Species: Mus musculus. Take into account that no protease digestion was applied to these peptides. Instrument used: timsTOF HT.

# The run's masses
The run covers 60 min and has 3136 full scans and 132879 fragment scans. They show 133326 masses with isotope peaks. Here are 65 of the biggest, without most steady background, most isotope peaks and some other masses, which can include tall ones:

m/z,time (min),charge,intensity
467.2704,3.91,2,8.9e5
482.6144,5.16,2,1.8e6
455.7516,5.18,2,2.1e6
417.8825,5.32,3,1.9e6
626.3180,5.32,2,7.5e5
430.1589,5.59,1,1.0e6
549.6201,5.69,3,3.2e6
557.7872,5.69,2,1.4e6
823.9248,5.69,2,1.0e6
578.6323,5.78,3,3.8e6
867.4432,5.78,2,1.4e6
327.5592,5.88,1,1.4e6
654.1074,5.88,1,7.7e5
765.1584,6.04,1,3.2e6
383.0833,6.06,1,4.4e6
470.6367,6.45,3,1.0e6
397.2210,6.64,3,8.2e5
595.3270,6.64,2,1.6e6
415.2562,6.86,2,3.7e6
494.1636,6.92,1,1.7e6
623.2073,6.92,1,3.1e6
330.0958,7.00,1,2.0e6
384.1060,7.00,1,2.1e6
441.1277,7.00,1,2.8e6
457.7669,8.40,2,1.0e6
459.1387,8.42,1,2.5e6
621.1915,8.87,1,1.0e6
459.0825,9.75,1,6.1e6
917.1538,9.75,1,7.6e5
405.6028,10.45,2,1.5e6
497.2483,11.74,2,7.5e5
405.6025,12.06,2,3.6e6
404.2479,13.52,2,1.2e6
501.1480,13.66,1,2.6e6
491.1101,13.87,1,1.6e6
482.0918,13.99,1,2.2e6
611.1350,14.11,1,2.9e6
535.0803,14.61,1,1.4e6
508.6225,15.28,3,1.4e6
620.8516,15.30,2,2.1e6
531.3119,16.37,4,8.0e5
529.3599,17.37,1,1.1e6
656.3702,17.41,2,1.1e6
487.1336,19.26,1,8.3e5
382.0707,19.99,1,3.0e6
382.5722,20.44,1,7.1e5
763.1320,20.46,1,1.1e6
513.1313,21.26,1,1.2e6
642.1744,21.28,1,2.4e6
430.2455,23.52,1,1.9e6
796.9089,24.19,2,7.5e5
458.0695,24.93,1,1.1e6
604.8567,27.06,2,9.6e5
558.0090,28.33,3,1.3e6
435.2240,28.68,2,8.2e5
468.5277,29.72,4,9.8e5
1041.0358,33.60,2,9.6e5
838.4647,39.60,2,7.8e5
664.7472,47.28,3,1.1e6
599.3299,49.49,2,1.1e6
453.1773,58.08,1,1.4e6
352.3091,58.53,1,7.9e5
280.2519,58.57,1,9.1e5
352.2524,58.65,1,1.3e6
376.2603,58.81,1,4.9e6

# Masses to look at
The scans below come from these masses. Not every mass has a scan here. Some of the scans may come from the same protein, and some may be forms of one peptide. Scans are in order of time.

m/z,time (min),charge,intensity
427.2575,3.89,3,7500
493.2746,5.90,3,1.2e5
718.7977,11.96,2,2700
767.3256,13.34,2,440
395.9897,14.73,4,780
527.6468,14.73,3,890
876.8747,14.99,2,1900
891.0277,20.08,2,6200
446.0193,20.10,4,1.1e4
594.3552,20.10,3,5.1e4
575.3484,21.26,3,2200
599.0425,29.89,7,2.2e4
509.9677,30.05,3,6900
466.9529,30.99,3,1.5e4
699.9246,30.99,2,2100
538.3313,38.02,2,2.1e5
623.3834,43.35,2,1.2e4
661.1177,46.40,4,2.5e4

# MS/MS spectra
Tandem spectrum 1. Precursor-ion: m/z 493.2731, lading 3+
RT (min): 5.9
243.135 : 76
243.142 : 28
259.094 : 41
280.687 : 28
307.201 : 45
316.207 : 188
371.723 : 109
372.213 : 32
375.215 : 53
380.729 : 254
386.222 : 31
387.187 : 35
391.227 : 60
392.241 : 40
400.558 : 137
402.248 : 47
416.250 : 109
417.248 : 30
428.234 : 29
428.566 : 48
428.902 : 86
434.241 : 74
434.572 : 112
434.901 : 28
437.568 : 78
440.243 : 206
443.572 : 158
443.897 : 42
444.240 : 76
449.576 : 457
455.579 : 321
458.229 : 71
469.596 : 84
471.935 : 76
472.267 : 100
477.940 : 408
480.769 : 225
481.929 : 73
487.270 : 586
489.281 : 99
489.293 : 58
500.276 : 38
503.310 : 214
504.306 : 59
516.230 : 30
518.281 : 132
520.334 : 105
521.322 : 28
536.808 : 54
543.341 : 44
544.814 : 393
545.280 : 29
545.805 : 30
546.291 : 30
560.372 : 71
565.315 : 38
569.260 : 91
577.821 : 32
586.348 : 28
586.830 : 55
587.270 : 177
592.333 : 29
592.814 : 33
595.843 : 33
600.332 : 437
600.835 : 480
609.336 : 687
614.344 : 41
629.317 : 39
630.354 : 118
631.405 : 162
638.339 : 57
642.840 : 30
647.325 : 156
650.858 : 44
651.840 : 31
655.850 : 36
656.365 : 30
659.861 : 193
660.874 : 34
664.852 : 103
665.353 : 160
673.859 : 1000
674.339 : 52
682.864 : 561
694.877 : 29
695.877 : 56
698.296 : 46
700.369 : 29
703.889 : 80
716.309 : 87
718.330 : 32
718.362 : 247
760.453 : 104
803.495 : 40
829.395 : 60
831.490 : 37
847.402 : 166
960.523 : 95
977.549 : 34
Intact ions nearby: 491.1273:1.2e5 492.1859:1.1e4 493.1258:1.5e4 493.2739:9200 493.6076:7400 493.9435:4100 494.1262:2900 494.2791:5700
Peptide matches:
1. AFRKKEAEKEEL, 0.99
From: Endoplasmic reticulum resident protein 29 (Erp29, P57759)
Annotation:
ion	m/z
y2-H2O	243.135
int(EE)	259.094
b5-H2O++	307.201
b5++	316.207
b6-H2O++	371.723
b6-NH3++	372.213
b3	375.215
b6++	380.729
int(EKE)	387.187
b7++	416.250
int(KEAE)	458.229
y11+++	469.596
b8++	480.769
prec-H2O+++	487.270
y4-H2O	500.276
b4	503.310
int(EKEE)	516.230
y4	518.281
b9++	544.814
int(FRKK)	560.372
b10-H2O++	600.332
b10-H2O++ 13C	600.835
b10++	609.336
y5-H2O	629.317
y10++	630.354
b5	631.405
y5	647.325
b11-H2O++	664.852
b11-NH3++	665.353
b11++	673.859
y11-H2O++	694.877
y11++	703.889
y6	718.362
b6	760.453
a7	803.495
y7-H2O	829.395
b7	831.490
y7	847.402
b8	960.523

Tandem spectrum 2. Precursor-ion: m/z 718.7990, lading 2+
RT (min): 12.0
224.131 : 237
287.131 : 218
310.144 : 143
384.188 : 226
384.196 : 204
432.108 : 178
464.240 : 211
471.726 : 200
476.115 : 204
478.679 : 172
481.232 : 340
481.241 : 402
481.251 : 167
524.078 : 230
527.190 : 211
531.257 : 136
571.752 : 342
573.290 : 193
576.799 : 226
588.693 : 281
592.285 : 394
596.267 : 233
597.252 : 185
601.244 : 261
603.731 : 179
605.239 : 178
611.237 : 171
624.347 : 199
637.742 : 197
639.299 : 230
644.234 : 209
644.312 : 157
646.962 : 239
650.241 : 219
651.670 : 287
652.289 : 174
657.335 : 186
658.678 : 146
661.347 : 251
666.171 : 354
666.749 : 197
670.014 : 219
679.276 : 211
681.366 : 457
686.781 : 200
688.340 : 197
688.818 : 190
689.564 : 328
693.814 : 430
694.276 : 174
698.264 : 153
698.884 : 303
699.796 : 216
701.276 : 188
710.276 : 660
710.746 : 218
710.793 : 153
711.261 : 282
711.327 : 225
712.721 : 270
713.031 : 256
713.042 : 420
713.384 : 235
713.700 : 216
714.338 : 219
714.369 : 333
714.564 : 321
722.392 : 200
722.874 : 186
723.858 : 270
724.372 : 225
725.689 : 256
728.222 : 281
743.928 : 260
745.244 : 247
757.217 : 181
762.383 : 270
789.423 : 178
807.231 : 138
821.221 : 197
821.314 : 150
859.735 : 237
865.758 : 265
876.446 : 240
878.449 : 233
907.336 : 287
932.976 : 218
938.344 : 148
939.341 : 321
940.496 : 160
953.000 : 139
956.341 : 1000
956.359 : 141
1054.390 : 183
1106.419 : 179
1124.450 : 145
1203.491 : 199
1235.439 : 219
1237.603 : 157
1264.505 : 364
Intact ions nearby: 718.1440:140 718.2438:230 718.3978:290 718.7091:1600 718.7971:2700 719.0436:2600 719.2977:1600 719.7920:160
Peptide matches:
1. PDTPEGDEDPPNPG, 0.90
From: DNL-type zinc finger protein (Dnlz, Q9D113)
Annotation:
ion	m/z
y3	287.131
y4	384.188
y5	481.241
y6	596.267
b6	597.252
b7-H2O	694.276
prec-NH3++	710.276
b9-H2O	938.344
b9	956.341
y11-NH3	1106.419
b12	1264.505

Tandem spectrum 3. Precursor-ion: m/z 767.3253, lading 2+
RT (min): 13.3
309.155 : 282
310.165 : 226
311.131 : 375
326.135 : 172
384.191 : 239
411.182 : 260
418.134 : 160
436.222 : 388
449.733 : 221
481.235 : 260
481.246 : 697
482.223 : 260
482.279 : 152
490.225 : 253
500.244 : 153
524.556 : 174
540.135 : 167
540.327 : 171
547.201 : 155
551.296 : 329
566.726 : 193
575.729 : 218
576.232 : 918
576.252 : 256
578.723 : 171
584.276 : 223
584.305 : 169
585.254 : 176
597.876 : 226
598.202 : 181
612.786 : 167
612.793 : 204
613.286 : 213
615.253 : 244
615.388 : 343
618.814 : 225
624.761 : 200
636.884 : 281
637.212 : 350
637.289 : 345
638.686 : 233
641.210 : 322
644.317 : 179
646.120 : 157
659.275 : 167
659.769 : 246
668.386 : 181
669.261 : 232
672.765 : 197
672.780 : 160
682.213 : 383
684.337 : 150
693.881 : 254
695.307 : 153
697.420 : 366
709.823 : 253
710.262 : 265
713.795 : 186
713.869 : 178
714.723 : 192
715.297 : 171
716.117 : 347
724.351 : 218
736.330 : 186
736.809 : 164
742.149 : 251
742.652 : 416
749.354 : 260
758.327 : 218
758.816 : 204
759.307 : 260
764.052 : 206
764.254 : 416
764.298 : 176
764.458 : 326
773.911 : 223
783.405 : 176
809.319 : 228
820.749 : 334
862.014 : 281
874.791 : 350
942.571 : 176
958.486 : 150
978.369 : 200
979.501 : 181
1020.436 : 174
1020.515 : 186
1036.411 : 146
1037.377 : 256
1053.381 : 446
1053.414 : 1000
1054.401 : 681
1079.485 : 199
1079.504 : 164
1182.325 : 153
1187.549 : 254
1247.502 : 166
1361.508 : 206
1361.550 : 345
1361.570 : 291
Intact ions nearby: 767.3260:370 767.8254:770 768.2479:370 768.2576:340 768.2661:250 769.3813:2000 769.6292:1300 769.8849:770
Compared with scan 2, this peptide measures about 97.05 Da heavier. Recurring here: that scan's y4 and y5. Moved by the same mass: that scan's b9 to 1053.414 (b10 here), b12 to 1361.550 (b13 here).
Peptide matches:
1. PPDTPEGDEDPPNPG, 0.99
From: DNL-type zinc finger protein (Dnlz, Q9D113)
Annotation:
ion	m/z
y4	384.191
b4	411.182
y5	481.246
b5-H2O	490.225
b6	637.289
prec-H2O++	758.327
prec-NH3++	758.816
b8	809.319
b10	1053.414
b12	1247.502
b13	1361.550

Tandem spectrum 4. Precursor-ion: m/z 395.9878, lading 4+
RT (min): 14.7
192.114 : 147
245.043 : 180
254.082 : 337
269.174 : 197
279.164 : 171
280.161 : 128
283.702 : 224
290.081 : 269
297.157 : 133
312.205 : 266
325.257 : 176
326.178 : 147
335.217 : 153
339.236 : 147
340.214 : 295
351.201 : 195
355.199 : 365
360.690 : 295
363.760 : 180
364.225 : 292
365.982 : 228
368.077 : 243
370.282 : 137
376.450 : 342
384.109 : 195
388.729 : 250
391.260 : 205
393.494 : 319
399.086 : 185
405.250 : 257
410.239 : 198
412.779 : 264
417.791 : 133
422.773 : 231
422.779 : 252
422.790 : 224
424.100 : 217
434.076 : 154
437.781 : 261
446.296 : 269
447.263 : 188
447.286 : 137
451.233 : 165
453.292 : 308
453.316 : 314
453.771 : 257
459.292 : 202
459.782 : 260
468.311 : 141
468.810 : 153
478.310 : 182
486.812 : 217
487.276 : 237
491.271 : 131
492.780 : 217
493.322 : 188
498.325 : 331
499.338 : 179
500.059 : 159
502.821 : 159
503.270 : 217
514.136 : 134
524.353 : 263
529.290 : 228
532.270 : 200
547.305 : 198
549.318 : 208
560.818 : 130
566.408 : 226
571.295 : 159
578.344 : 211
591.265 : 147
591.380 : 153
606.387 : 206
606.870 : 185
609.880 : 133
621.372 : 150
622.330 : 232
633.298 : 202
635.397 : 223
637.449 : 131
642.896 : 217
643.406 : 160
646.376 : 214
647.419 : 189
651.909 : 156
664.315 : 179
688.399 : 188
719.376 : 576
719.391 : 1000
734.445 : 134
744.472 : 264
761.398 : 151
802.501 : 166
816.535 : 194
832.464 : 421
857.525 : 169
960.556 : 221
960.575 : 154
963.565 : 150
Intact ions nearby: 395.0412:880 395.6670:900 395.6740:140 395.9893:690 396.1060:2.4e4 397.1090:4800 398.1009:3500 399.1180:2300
Peptide matches:
1. QPAPVKKIPNRYLG, 0.90
From: Xaa-Pro aminopeptidase 3 (Xpnpep3, B7ZMP1)
Annotation:
ion	m/z
b3	297.157
b8-H2O++	422.773
y4-NH3	491.271
b11-NH3++	606.870
b6	621.372
y5	622.330
y11++	642.896
b12-NH3++	688.399
y6	719.376
y7	832.464
y8	960.556

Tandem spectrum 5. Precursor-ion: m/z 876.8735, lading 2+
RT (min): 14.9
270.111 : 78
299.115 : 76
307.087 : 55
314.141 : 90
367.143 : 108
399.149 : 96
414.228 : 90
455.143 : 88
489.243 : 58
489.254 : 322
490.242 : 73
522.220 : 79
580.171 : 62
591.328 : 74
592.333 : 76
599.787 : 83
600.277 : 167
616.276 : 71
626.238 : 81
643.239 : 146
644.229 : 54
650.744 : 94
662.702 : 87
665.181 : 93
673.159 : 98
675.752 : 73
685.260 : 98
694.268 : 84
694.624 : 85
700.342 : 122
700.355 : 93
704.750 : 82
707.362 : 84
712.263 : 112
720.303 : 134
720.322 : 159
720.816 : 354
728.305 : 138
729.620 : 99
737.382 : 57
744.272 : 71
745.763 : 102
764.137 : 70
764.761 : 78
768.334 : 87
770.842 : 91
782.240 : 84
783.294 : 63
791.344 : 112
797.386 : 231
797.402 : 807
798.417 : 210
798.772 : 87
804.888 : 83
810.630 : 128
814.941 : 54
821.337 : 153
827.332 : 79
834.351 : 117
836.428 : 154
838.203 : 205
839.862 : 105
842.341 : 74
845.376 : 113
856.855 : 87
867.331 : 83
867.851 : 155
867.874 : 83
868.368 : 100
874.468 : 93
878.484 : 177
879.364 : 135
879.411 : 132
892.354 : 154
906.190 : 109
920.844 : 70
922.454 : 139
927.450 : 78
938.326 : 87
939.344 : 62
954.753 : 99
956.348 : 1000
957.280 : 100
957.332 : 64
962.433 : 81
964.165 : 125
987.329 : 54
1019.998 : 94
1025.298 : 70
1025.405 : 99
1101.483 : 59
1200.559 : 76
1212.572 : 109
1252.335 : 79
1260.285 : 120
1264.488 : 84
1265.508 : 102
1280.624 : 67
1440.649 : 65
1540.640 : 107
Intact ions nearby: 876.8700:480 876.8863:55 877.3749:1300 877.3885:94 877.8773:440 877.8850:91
Relative to scan 2, this peptide measures about 316.15 Da heavier. Recurring here: scan 2's b9 and b12. Shifted by that mass: scan 2's y4 to 700.342 (y7 here), y5 to 797.402 (y8 here).
Peptide matches:
1. PDTPEGDEDPPNPGKMG, 0.90
From: DNL-type zinc finger protein (Dnlz, Q9D113)
Annotation:
ion	m/z
int(PEGD)	399.149
y5	489.254
b5-H2O	522.220
int(PPNPGK)	591.328
b7-H2O	694.268
y7	700.342
y14++	720.303
y15++	770.842
y8	797.402
prec-H2O++	867.874
prec-NH3++	868.368
b9-H2O	938.326
b9	956.348
b12	1264.488
y15	1540.640

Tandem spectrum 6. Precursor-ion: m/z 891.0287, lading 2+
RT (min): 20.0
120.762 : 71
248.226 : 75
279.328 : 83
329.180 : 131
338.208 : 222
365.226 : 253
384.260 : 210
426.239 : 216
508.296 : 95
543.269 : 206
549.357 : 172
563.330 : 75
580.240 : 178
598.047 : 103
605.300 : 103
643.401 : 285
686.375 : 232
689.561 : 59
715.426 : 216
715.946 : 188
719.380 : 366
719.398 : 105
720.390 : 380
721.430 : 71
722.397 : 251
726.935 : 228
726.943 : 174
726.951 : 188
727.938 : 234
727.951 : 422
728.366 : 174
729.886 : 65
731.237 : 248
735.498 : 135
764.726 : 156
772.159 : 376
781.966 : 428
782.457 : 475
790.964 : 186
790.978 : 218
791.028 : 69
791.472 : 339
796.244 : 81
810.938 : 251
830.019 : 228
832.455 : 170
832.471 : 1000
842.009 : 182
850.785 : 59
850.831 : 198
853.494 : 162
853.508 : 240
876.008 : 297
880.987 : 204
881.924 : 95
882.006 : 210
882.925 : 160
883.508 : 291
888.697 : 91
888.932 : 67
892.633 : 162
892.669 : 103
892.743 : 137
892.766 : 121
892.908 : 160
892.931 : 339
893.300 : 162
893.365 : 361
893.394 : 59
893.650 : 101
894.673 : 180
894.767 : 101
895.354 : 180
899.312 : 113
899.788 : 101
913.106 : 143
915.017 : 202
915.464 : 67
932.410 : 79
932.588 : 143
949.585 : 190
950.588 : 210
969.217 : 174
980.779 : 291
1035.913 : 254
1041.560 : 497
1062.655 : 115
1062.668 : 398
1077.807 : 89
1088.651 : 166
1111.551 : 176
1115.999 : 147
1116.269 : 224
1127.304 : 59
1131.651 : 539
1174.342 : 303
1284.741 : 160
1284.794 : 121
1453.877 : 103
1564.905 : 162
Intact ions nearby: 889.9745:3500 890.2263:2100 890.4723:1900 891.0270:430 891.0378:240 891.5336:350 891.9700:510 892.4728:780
Peptide matches:
1. SLQPAPVKKIPNRYLG, 0.99
From: Xaa-Pro aminopeptidase 3 (Xpnpep3, B7ZMP1)
Annotation:
ion	m/z
b3	329.180
b4	426.239
y4	508.296
y5-NH3	605.300
b13++	715.426
y6	719.380
y13++	726.935
y14-NH3++	782.457
y14++	790.964
y14++ 13C	791.472
y7	832.471
b15++	853.508
prec-H2O++	882.006
b9	949.585
b9 13C	950.588
b10	1062.668
y9	1088.651
y11	1284.794

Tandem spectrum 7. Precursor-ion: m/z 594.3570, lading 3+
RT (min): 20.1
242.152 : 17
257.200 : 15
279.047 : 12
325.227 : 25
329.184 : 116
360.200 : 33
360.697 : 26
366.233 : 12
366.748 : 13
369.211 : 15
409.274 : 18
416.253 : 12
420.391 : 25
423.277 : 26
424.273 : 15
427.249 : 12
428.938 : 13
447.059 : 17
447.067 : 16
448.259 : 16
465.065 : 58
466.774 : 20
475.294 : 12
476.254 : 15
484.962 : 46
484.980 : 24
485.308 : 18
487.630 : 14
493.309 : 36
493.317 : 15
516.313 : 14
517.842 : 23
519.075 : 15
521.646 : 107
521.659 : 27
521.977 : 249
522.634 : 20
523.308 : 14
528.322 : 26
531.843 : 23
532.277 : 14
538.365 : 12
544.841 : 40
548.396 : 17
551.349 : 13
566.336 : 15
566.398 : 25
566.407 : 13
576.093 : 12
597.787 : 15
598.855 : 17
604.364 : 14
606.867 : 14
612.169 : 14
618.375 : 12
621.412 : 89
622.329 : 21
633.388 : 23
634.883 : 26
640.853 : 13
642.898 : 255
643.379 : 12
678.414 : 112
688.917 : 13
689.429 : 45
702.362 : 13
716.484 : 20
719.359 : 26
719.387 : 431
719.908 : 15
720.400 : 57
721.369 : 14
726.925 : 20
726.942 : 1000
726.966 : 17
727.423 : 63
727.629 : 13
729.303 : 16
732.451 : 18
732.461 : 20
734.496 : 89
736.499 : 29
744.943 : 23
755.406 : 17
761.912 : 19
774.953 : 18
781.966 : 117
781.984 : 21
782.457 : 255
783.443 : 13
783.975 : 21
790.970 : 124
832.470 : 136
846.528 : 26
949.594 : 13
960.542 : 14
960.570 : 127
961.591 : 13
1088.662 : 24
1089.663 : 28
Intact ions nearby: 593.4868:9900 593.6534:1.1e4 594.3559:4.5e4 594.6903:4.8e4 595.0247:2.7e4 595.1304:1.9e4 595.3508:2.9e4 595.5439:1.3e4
The same neutral mass as scan 6, in a different charge state and at about the same time. The peaks in common include scan 6's b3, b9, y6, y7, y9, y13++ and y14++.
Peptide matches:
1. SLQPAPVKKIPNRYLG, 0.99
From: Xaa-Pro aminopeptidase 3 (Xpnpep3, B7ZMP1)
Annotation:
ion	m/z
int(LQ)	242.152
int(KK)	257.200
int(PVK)	325.227
b3	329.184
y6++	360.200
b9++	475.294
y13+++	484.962
int(PAPVK)	493.317
b10++	531.843
y9++	544.841
int(PVKKI)	566.407
int(PAPVKK)	621.412
y5	622.329
y11++	642.898
y12++	678.414
y6-NH3	702.362
y6	719.387
y13++	726.942
y14-NH3++	782.457
y14++	790.970
y7	832.470
b9	949.594
y8	960.570
y9	1088.662
y9 13C	1089.663

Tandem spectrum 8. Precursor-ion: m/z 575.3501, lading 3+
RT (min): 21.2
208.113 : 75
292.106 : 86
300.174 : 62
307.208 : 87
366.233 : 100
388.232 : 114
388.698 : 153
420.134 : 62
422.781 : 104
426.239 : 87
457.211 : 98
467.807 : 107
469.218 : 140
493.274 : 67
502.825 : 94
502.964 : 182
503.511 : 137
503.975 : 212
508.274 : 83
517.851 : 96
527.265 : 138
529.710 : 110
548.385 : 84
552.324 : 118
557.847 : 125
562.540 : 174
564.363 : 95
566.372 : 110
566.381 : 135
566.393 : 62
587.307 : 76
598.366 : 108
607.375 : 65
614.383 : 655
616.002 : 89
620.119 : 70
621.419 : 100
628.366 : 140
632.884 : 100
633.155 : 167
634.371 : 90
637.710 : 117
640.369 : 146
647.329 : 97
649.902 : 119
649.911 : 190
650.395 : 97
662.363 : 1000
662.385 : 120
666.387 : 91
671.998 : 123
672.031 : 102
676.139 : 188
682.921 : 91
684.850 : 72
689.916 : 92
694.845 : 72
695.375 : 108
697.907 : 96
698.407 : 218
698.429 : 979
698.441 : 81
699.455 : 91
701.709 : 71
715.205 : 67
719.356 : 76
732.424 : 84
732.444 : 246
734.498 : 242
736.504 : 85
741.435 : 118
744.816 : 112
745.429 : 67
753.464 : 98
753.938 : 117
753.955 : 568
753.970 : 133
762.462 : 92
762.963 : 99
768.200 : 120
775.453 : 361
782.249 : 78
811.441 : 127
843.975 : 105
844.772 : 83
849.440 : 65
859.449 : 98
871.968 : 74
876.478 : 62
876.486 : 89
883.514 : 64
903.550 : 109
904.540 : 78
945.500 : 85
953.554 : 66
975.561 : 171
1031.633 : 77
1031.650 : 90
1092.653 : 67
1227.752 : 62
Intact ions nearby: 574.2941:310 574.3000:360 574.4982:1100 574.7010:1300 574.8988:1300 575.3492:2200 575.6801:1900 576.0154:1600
Compared with scan 6, this peptide measures about 57.01 Da lighter. Recurring here: scan 6's b4. Shifted by that mass, divided by the ion's charge: scan 6's y6 to 662.363 (y5 here), y7 to 775.453 (y6 here), y9 to 1031.633 (y8 here), y11 to 1227.752 (y10 here), y13++ to 698.429 (y12++ here).
Peptide matches:
1. SLQPAPVKKIPNRYL, 0.99
From: Xaa-Pro aminopeptidase 3 (Xpnpep3, B7ZMP1)
Annotation:
ion	m/z
y6++	388.232
b4	426.239
y10++	614.383
y11++	649.902
y5	662.363
y12-NH3++	689.916
y12++	698.429
y13-NH3++	753.938
y13++	762.462
y13++ 13C	762.963
y6	775.453
y7	903.550
y8	1031.633
y10	1227.752

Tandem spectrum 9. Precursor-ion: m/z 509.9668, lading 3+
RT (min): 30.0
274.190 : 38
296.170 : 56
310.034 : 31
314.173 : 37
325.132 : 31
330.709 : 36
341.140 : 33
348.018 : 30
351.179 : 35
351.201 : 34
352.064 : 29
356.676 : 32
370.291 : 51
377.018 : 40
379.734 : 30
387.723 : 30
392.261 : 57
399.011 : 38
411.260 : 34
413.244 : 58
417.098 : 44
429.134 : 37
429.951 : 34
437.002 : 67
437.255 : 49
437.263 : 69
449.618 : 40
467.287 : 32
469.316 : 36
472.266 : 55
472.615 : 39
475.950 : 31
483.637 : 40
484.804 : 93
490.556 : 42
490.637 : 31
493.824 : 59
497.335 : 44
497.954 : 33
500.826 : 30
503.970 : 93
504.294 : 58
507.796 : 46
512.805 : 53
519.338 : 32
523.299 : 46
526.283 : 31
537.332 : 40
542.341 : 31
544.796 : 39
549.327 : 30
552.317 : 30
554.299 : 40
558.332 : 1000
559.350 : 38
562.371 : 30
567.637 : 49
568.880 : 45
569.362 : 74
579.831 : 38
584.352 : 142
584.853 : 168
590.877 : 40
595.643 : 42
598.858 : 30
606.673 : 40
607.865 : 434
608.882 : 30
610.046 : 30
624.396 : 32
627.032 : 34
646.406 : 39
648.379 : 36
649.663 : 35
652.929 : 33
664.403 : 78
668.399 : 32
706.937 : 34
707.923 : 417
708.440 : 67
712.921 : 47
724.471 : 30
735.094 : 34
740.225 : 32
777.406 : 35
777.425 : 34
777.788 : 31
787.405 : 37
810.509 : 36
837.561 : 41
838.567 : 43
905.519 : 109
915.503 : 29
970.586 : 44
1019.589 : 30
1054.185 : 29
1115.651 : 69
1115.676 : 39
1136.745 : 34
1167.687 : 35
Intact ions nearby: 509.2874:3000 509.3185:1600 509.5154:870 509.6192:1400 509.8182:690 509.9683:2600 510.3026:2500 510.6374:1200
Peptide matches:
1. [+42.0106]-ASLVPLKEKKLME, 0.99
From: ATP synthase F(0) complex subunit f, mitochondrial (Atp5mf, P56135)
Annotation:
ion	m/z
b3	314.173
b4	413.244
prec-H2O+++	503.970
prec-NH3+++	504.294
y9-H2O++	549.327
y9++	558.332
y10-H2O++	598.858
y10++	607.865
y5	648.379
y11++	664.403
y12++	707.923
int(PLKEKK)	724.471
y6	777.425
y7	905.519
y9	1115.651

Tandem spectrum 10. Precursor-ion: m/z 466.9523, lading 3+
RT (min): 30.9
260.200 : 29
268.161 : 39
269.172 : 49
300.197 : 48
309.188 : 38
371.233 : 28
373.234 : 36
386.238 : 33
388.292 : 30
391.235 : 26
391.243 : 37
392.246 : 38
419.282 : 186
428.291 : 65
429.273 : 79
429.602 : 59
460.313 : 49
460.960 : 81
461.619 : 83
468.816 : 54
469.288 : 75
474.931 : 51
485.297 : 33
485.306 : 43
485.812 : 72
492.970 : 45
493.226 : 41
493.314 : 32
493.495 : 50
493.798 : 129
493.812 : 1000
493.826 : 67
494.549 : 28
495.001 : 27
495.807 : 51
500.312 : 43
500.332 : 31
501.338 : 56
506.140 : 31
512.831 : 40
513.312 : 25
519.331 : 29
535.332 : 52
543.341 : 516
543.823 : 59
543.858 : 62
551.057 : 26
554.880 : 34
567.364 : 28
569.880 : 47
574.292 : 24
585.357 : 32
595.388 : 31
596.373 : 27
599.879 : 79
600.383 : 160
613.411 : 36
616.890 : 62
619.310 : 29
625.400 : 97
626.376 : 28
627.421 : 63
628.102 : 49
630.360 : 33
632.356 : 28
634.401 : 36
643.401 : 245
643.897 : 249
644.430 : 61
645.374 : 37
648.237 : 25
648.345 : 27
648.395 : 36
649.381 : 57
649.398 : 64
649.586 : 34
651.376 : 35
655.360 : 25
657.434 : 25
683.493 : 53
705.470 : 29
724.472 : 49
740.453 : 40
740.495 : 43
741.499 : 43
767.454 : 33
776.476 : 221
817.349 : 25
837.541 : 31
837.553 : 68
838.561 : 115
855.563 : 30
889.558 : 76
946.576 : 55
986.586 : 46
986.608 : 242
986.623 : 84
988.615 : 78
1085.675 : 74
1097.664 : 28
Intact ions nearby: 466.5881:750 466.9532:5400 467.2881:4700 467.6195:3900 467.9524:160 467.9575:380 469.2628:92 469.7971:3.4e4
Against scan 9, this peptide measures about 129.04 Da lighter. Shifted by that mass, divided by the ion's charge: that scan's y5 to 519.331 (y4 here), y7 to 776.476 (y6 here), y9 to 986.608 (y8 here), y9++ to 493.812 (y8++ here), y10++ to 543.341 (y9++ here).
Peptide matches:
1. [+42.0106]-ASLVPLKEKKLM, 0.99
From: ATP synthase F(0) complex subunit f, mitochondrial (Atp5mf, P56135)
Annotation:
ion	m/z
int(KEK)	386.238
y3	391.235
y8-NH3++	485.297
y8++	493.812
b9-H2O++	495.807
y4	519.331
y9++	543.341
int(PLKEK)	596.373
y10++	599.879
b11-NH3++	616.890
b11++	625.400
y5-H2O	630.360
y11-H2O++	634.401
y11++	643.401
y11++ 13C	643.897
int(PLKEKK)	724.472
y6	776.476
y7	889.558
y8	986.608
y9	1085.675

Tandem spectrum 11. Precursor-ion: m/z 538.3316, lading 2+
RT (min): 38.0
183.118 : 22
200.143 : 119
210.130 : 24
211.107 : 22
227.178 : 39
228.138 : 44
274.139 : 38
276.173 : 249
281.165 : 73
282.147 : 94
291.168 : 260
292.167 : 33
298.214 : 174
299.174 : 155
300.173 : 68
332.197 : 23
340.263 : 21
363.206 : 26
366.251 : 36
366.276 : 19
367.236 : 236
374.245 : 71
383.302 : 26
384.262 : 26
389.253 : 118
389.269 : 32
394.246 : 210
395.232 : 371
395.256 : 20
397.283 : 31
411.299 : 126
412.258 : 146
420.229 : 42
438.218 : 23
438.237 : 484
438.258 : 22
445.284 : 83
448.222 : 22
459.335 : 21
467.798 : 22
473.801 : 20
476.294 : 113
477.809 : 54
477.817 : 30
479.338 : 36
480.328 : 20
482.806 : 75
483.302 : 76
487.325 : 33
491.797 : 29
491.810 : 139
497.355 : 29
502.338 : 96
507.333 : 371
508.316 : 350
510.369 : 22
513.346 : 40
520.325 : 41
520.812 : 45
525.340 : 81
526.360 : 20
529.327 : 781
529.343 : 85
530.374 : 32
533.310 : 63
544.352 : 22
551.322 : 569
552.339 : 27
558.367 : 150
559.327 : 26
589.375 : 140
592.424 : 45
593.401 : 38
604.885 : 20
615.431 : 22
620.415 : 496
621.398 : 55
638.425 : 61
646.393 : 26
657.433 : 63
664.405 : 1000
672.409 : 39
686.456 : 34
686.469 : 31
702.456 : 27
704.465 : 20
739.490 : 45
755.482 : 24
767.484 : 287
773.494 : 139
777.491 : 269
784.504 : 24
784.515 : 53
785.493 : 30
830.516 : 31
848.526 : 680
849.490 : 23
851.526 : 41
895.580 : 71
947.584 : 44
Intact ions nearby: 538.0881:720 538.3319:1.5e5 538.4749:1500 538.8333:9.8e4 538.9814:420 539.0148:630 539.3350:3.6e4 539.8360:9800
Peptide matches:
1. QVAILLFKSG, 0.99
From: Dynein light chain 1, cytoplasmic (Dynll1, P63168) (or a close relative)
Annotation:
ion	m/z
a2	200.143
b2-NH3	211.107
int(IL)	227.178
b2	228.138
y3-NH3	274.139
int(FK)	276.173
b3-H2O	281.165
b3-NH3	282.147
y3	291.168
int(AIL)	298.214
b3	299.174
int(ILL)	340.263
int(FKS)	363.206
int(LLF)	374.245
a4	384.262
y7++	389.253
b4-H2O	394.246
b4-NH3	395.232
int(VAIL)	397.283
int(AILL)	411.299
b4	412.258
y4-H2O	420.229
y4	438.237
b9-H2O++	491.810
int(LLFK)	502.338
b5-H2O	507.333
b5-NH3	508.316
b5	525.340
prec-H2O++	529.327
y5-H2O	533.310
y5	551.322
b6-H2O	620.415
b6-NH3	621.398
b6	638.425
y6-H2O	646.393
y6	664.405
b7-H2O	767.484
y7	777.491
b7	785.493
y8-H2O	830.516
y8	848.526
b8-H2O	895.580
y9	947.584

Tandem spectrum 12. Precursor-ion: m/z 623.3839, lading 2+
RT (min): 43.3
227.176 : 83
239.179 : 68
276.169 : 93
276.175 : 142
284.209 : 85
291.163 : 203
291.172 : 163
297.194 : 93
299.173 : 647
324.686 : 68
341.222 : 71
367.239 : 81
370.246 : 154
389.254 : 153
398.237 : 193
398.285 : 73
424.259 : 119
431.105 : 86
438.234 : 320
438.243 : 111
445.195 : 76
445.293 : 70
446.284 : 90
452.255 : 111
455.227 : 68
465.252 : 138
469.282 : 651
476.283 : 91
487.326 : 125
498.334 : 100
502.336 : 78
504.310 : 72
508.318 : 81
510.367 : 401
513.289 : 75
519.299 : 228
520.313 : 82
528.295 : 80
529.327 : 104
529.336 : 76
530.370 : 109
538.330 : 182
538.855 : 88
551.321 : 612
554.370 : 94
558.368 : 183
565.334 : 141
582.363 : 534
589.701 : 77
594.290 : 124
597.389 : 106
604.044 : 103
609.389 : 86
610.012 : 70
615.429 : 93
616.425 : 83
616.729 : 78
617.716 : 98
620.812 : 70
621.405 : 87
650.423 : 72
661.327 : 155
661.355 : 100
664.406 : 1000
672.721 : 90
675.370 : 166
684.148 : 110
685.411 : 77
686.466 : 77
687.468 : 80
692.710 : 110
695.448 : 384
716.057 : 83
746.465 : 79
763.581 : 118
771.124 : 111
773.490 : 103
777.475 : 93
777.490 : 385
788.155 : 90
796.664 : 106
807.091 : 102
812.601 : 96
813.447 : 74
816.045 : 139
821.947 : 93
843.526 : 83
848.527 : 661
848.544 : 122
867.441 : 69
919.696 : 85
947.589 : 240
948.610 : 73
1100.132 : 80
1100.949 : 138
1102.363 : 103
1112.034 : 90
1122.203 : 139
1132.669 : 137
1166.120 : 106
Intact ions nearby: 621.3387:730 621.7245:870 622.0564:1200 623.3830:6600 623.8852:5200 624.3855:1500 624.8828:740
Relative to scan 11, this peptide measures about 170.10 Da heavier. Shared peaks include scan 11's y3, y4, y5, y6, y7, y7++, y8 and y9. Shifted by that mass: scan 11's b2 to 398.237 (b4 here), b3 to 469.282 (b5 here), b4 to 582.363 (b6 here), b5 to 695.448 (b7 here).
Peptide matches:
1. LGQVAILLFKSG, 0.99
From: Dynein light chain 1, cytoplasmic (Dynll1, P63168) (or a close relative)
Annotation:
ion	m/z
int(IL)	227.176
y3	291.163
b3	299.173
a4	370.246
y7++	389.254
b4	398.237
y4	438.234
b5-NH3	452.255
b5	469.282
int(ILLF)	487.326
y10-H2O++	529.327
y10++	538.330
y5	551.321
a6	554.370
b6-NH3	565.334
b6	582.363
y6	664.406
b7	695.448
y7	777.490
y8	848.527
y9	947.589
y11	1132.669

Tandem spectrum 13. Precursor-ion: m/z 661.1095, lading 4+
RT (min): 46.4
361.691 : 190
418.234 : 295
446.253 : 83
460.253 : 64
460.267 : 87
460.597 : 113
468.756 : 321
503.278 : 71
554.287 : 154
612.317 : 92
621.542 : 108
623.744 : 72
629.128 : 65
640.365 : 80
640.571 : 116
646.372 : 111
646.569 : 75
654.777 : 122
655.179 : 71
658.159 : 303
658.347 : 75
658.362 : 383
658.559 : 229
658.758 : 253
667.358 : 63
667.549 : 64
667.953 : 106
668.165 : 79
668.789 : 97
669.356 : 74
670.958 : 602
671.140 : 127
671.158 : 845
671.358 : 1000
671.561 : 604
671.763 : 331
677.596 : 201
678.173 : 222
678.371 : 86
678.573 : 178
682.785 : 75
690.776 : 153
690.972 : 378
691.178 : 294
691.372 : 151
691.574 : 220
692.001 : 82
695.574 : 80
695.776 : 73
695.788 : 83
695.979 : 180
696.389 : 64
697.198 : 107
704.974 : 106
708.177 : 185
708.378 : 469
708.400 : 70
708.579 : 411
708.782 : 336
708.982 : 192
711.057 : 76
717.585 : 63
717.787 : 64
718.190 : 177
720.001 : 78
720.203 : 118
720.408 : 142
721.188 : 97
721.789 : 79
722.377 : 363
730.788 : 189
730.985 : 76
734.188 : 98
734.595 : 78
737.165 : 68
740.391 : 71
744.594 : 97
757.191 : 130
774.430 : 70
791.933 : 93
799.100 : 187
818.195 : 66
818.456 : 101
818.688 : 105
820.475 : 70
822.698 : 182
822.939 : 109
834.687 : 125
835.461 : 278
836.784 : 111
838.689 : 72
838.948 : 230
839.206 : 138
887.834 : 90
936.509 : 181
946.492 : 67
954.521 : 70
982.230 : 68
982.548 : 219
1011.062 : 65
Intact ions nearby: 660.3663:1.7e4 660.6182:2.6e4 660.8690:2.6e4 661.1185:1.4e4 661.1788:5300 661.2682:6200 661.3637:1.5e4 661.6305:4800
Peptide matches:
1. HKDMPLIFIGGVPRSGTTLMRAML, 0.90
From: Protein-tyrosine sulfotransferase 1 (Tpst1, O70281)
Annotation:
ion	m/z
b6++	361.691
b7++	418.234
y8-NH3++	460.253
y8++	468.756
y12-H2O++	658.347
y12++	667.358
y13-NH3++	708.378
b6	722.377
b7	835.461
y8	936.509
b18++	954.521
b19++	1011.062

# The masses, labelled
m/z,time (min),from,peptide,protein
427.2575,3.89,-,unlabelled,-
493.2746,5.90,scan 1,AFRKKEAEKEEL,Erp29
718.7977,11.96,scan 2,PDTPEGDEDPPNPG,Dnlz
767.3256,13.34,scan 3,PPDTPEGDEDPPNPG,Dnlz
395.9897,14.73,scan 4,QPAPVKKIPNRYLG,Xpnpep3
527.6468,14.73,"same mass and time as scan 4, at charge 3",QPAPVKKIPNRYLG,Xpnpep3
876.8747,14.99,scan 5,PDTPEGDEDPPNPGKMG,Dnlz
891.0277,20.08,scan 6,SLQPAPVKKIPNRYLG,Xpnpep3
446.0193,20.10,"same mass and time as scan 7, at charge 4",SLQPAPVKKIPNRYLG,Xpnpep3
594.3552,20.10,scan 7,SLQPAPVKKIPNRYLG,Xpnpep3
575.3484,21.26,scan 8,SLQPAPVKKIPNRYL,Xpnpep3
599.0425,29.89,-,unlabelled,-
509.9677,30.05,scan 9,[+42.0106]-ASLVPLKEKKLME,Atp5mf
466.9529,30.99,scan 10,[+42.0106]-ASLVPLKEKKLM,Atp5mf
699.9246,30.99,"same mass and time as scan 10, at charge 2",[+42.0106]-ASLVPLKEKKLM,Atp5mf
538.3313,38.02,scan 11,QVAILLFKSG,Dynll1 (or a close relative)
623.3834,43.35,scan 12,LGQVAILLFKSG,Dynll1 (or a close relative)
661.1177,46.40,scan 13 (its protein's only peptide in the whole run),HKDMPLIFIGGVPRSGTTLMRAML,Tpst1 (rests on one peptide)

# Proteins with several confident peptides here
- Scans 2, 3 and 5: 3 peptides of DNL-type zinc finger protein (Dnlz, Q9D113). These scans cover residues 158-175 of its 177 residues.
- Scans 4, 6, 7 and 8: 3 peptides of Xaa-Pro aminopeptidase 3 (Xpnpep3, B7ZMP1). These scans cover residues 32-47 of its 506 residues.
- Scans 9 and 10: 2 peptides of ATP synthase F(0) complex subunit f, mitochondrial (Atp5mf, P56135). These scans cover residues 2-14 of its 88 residues.
- Scans 11 and 12: 2 peptides of Dynein light chain 1, cytoplasmic (Dynll1, P63168). These scans cover residues 78-89 of its 89 residues. Each could also come from a close relative.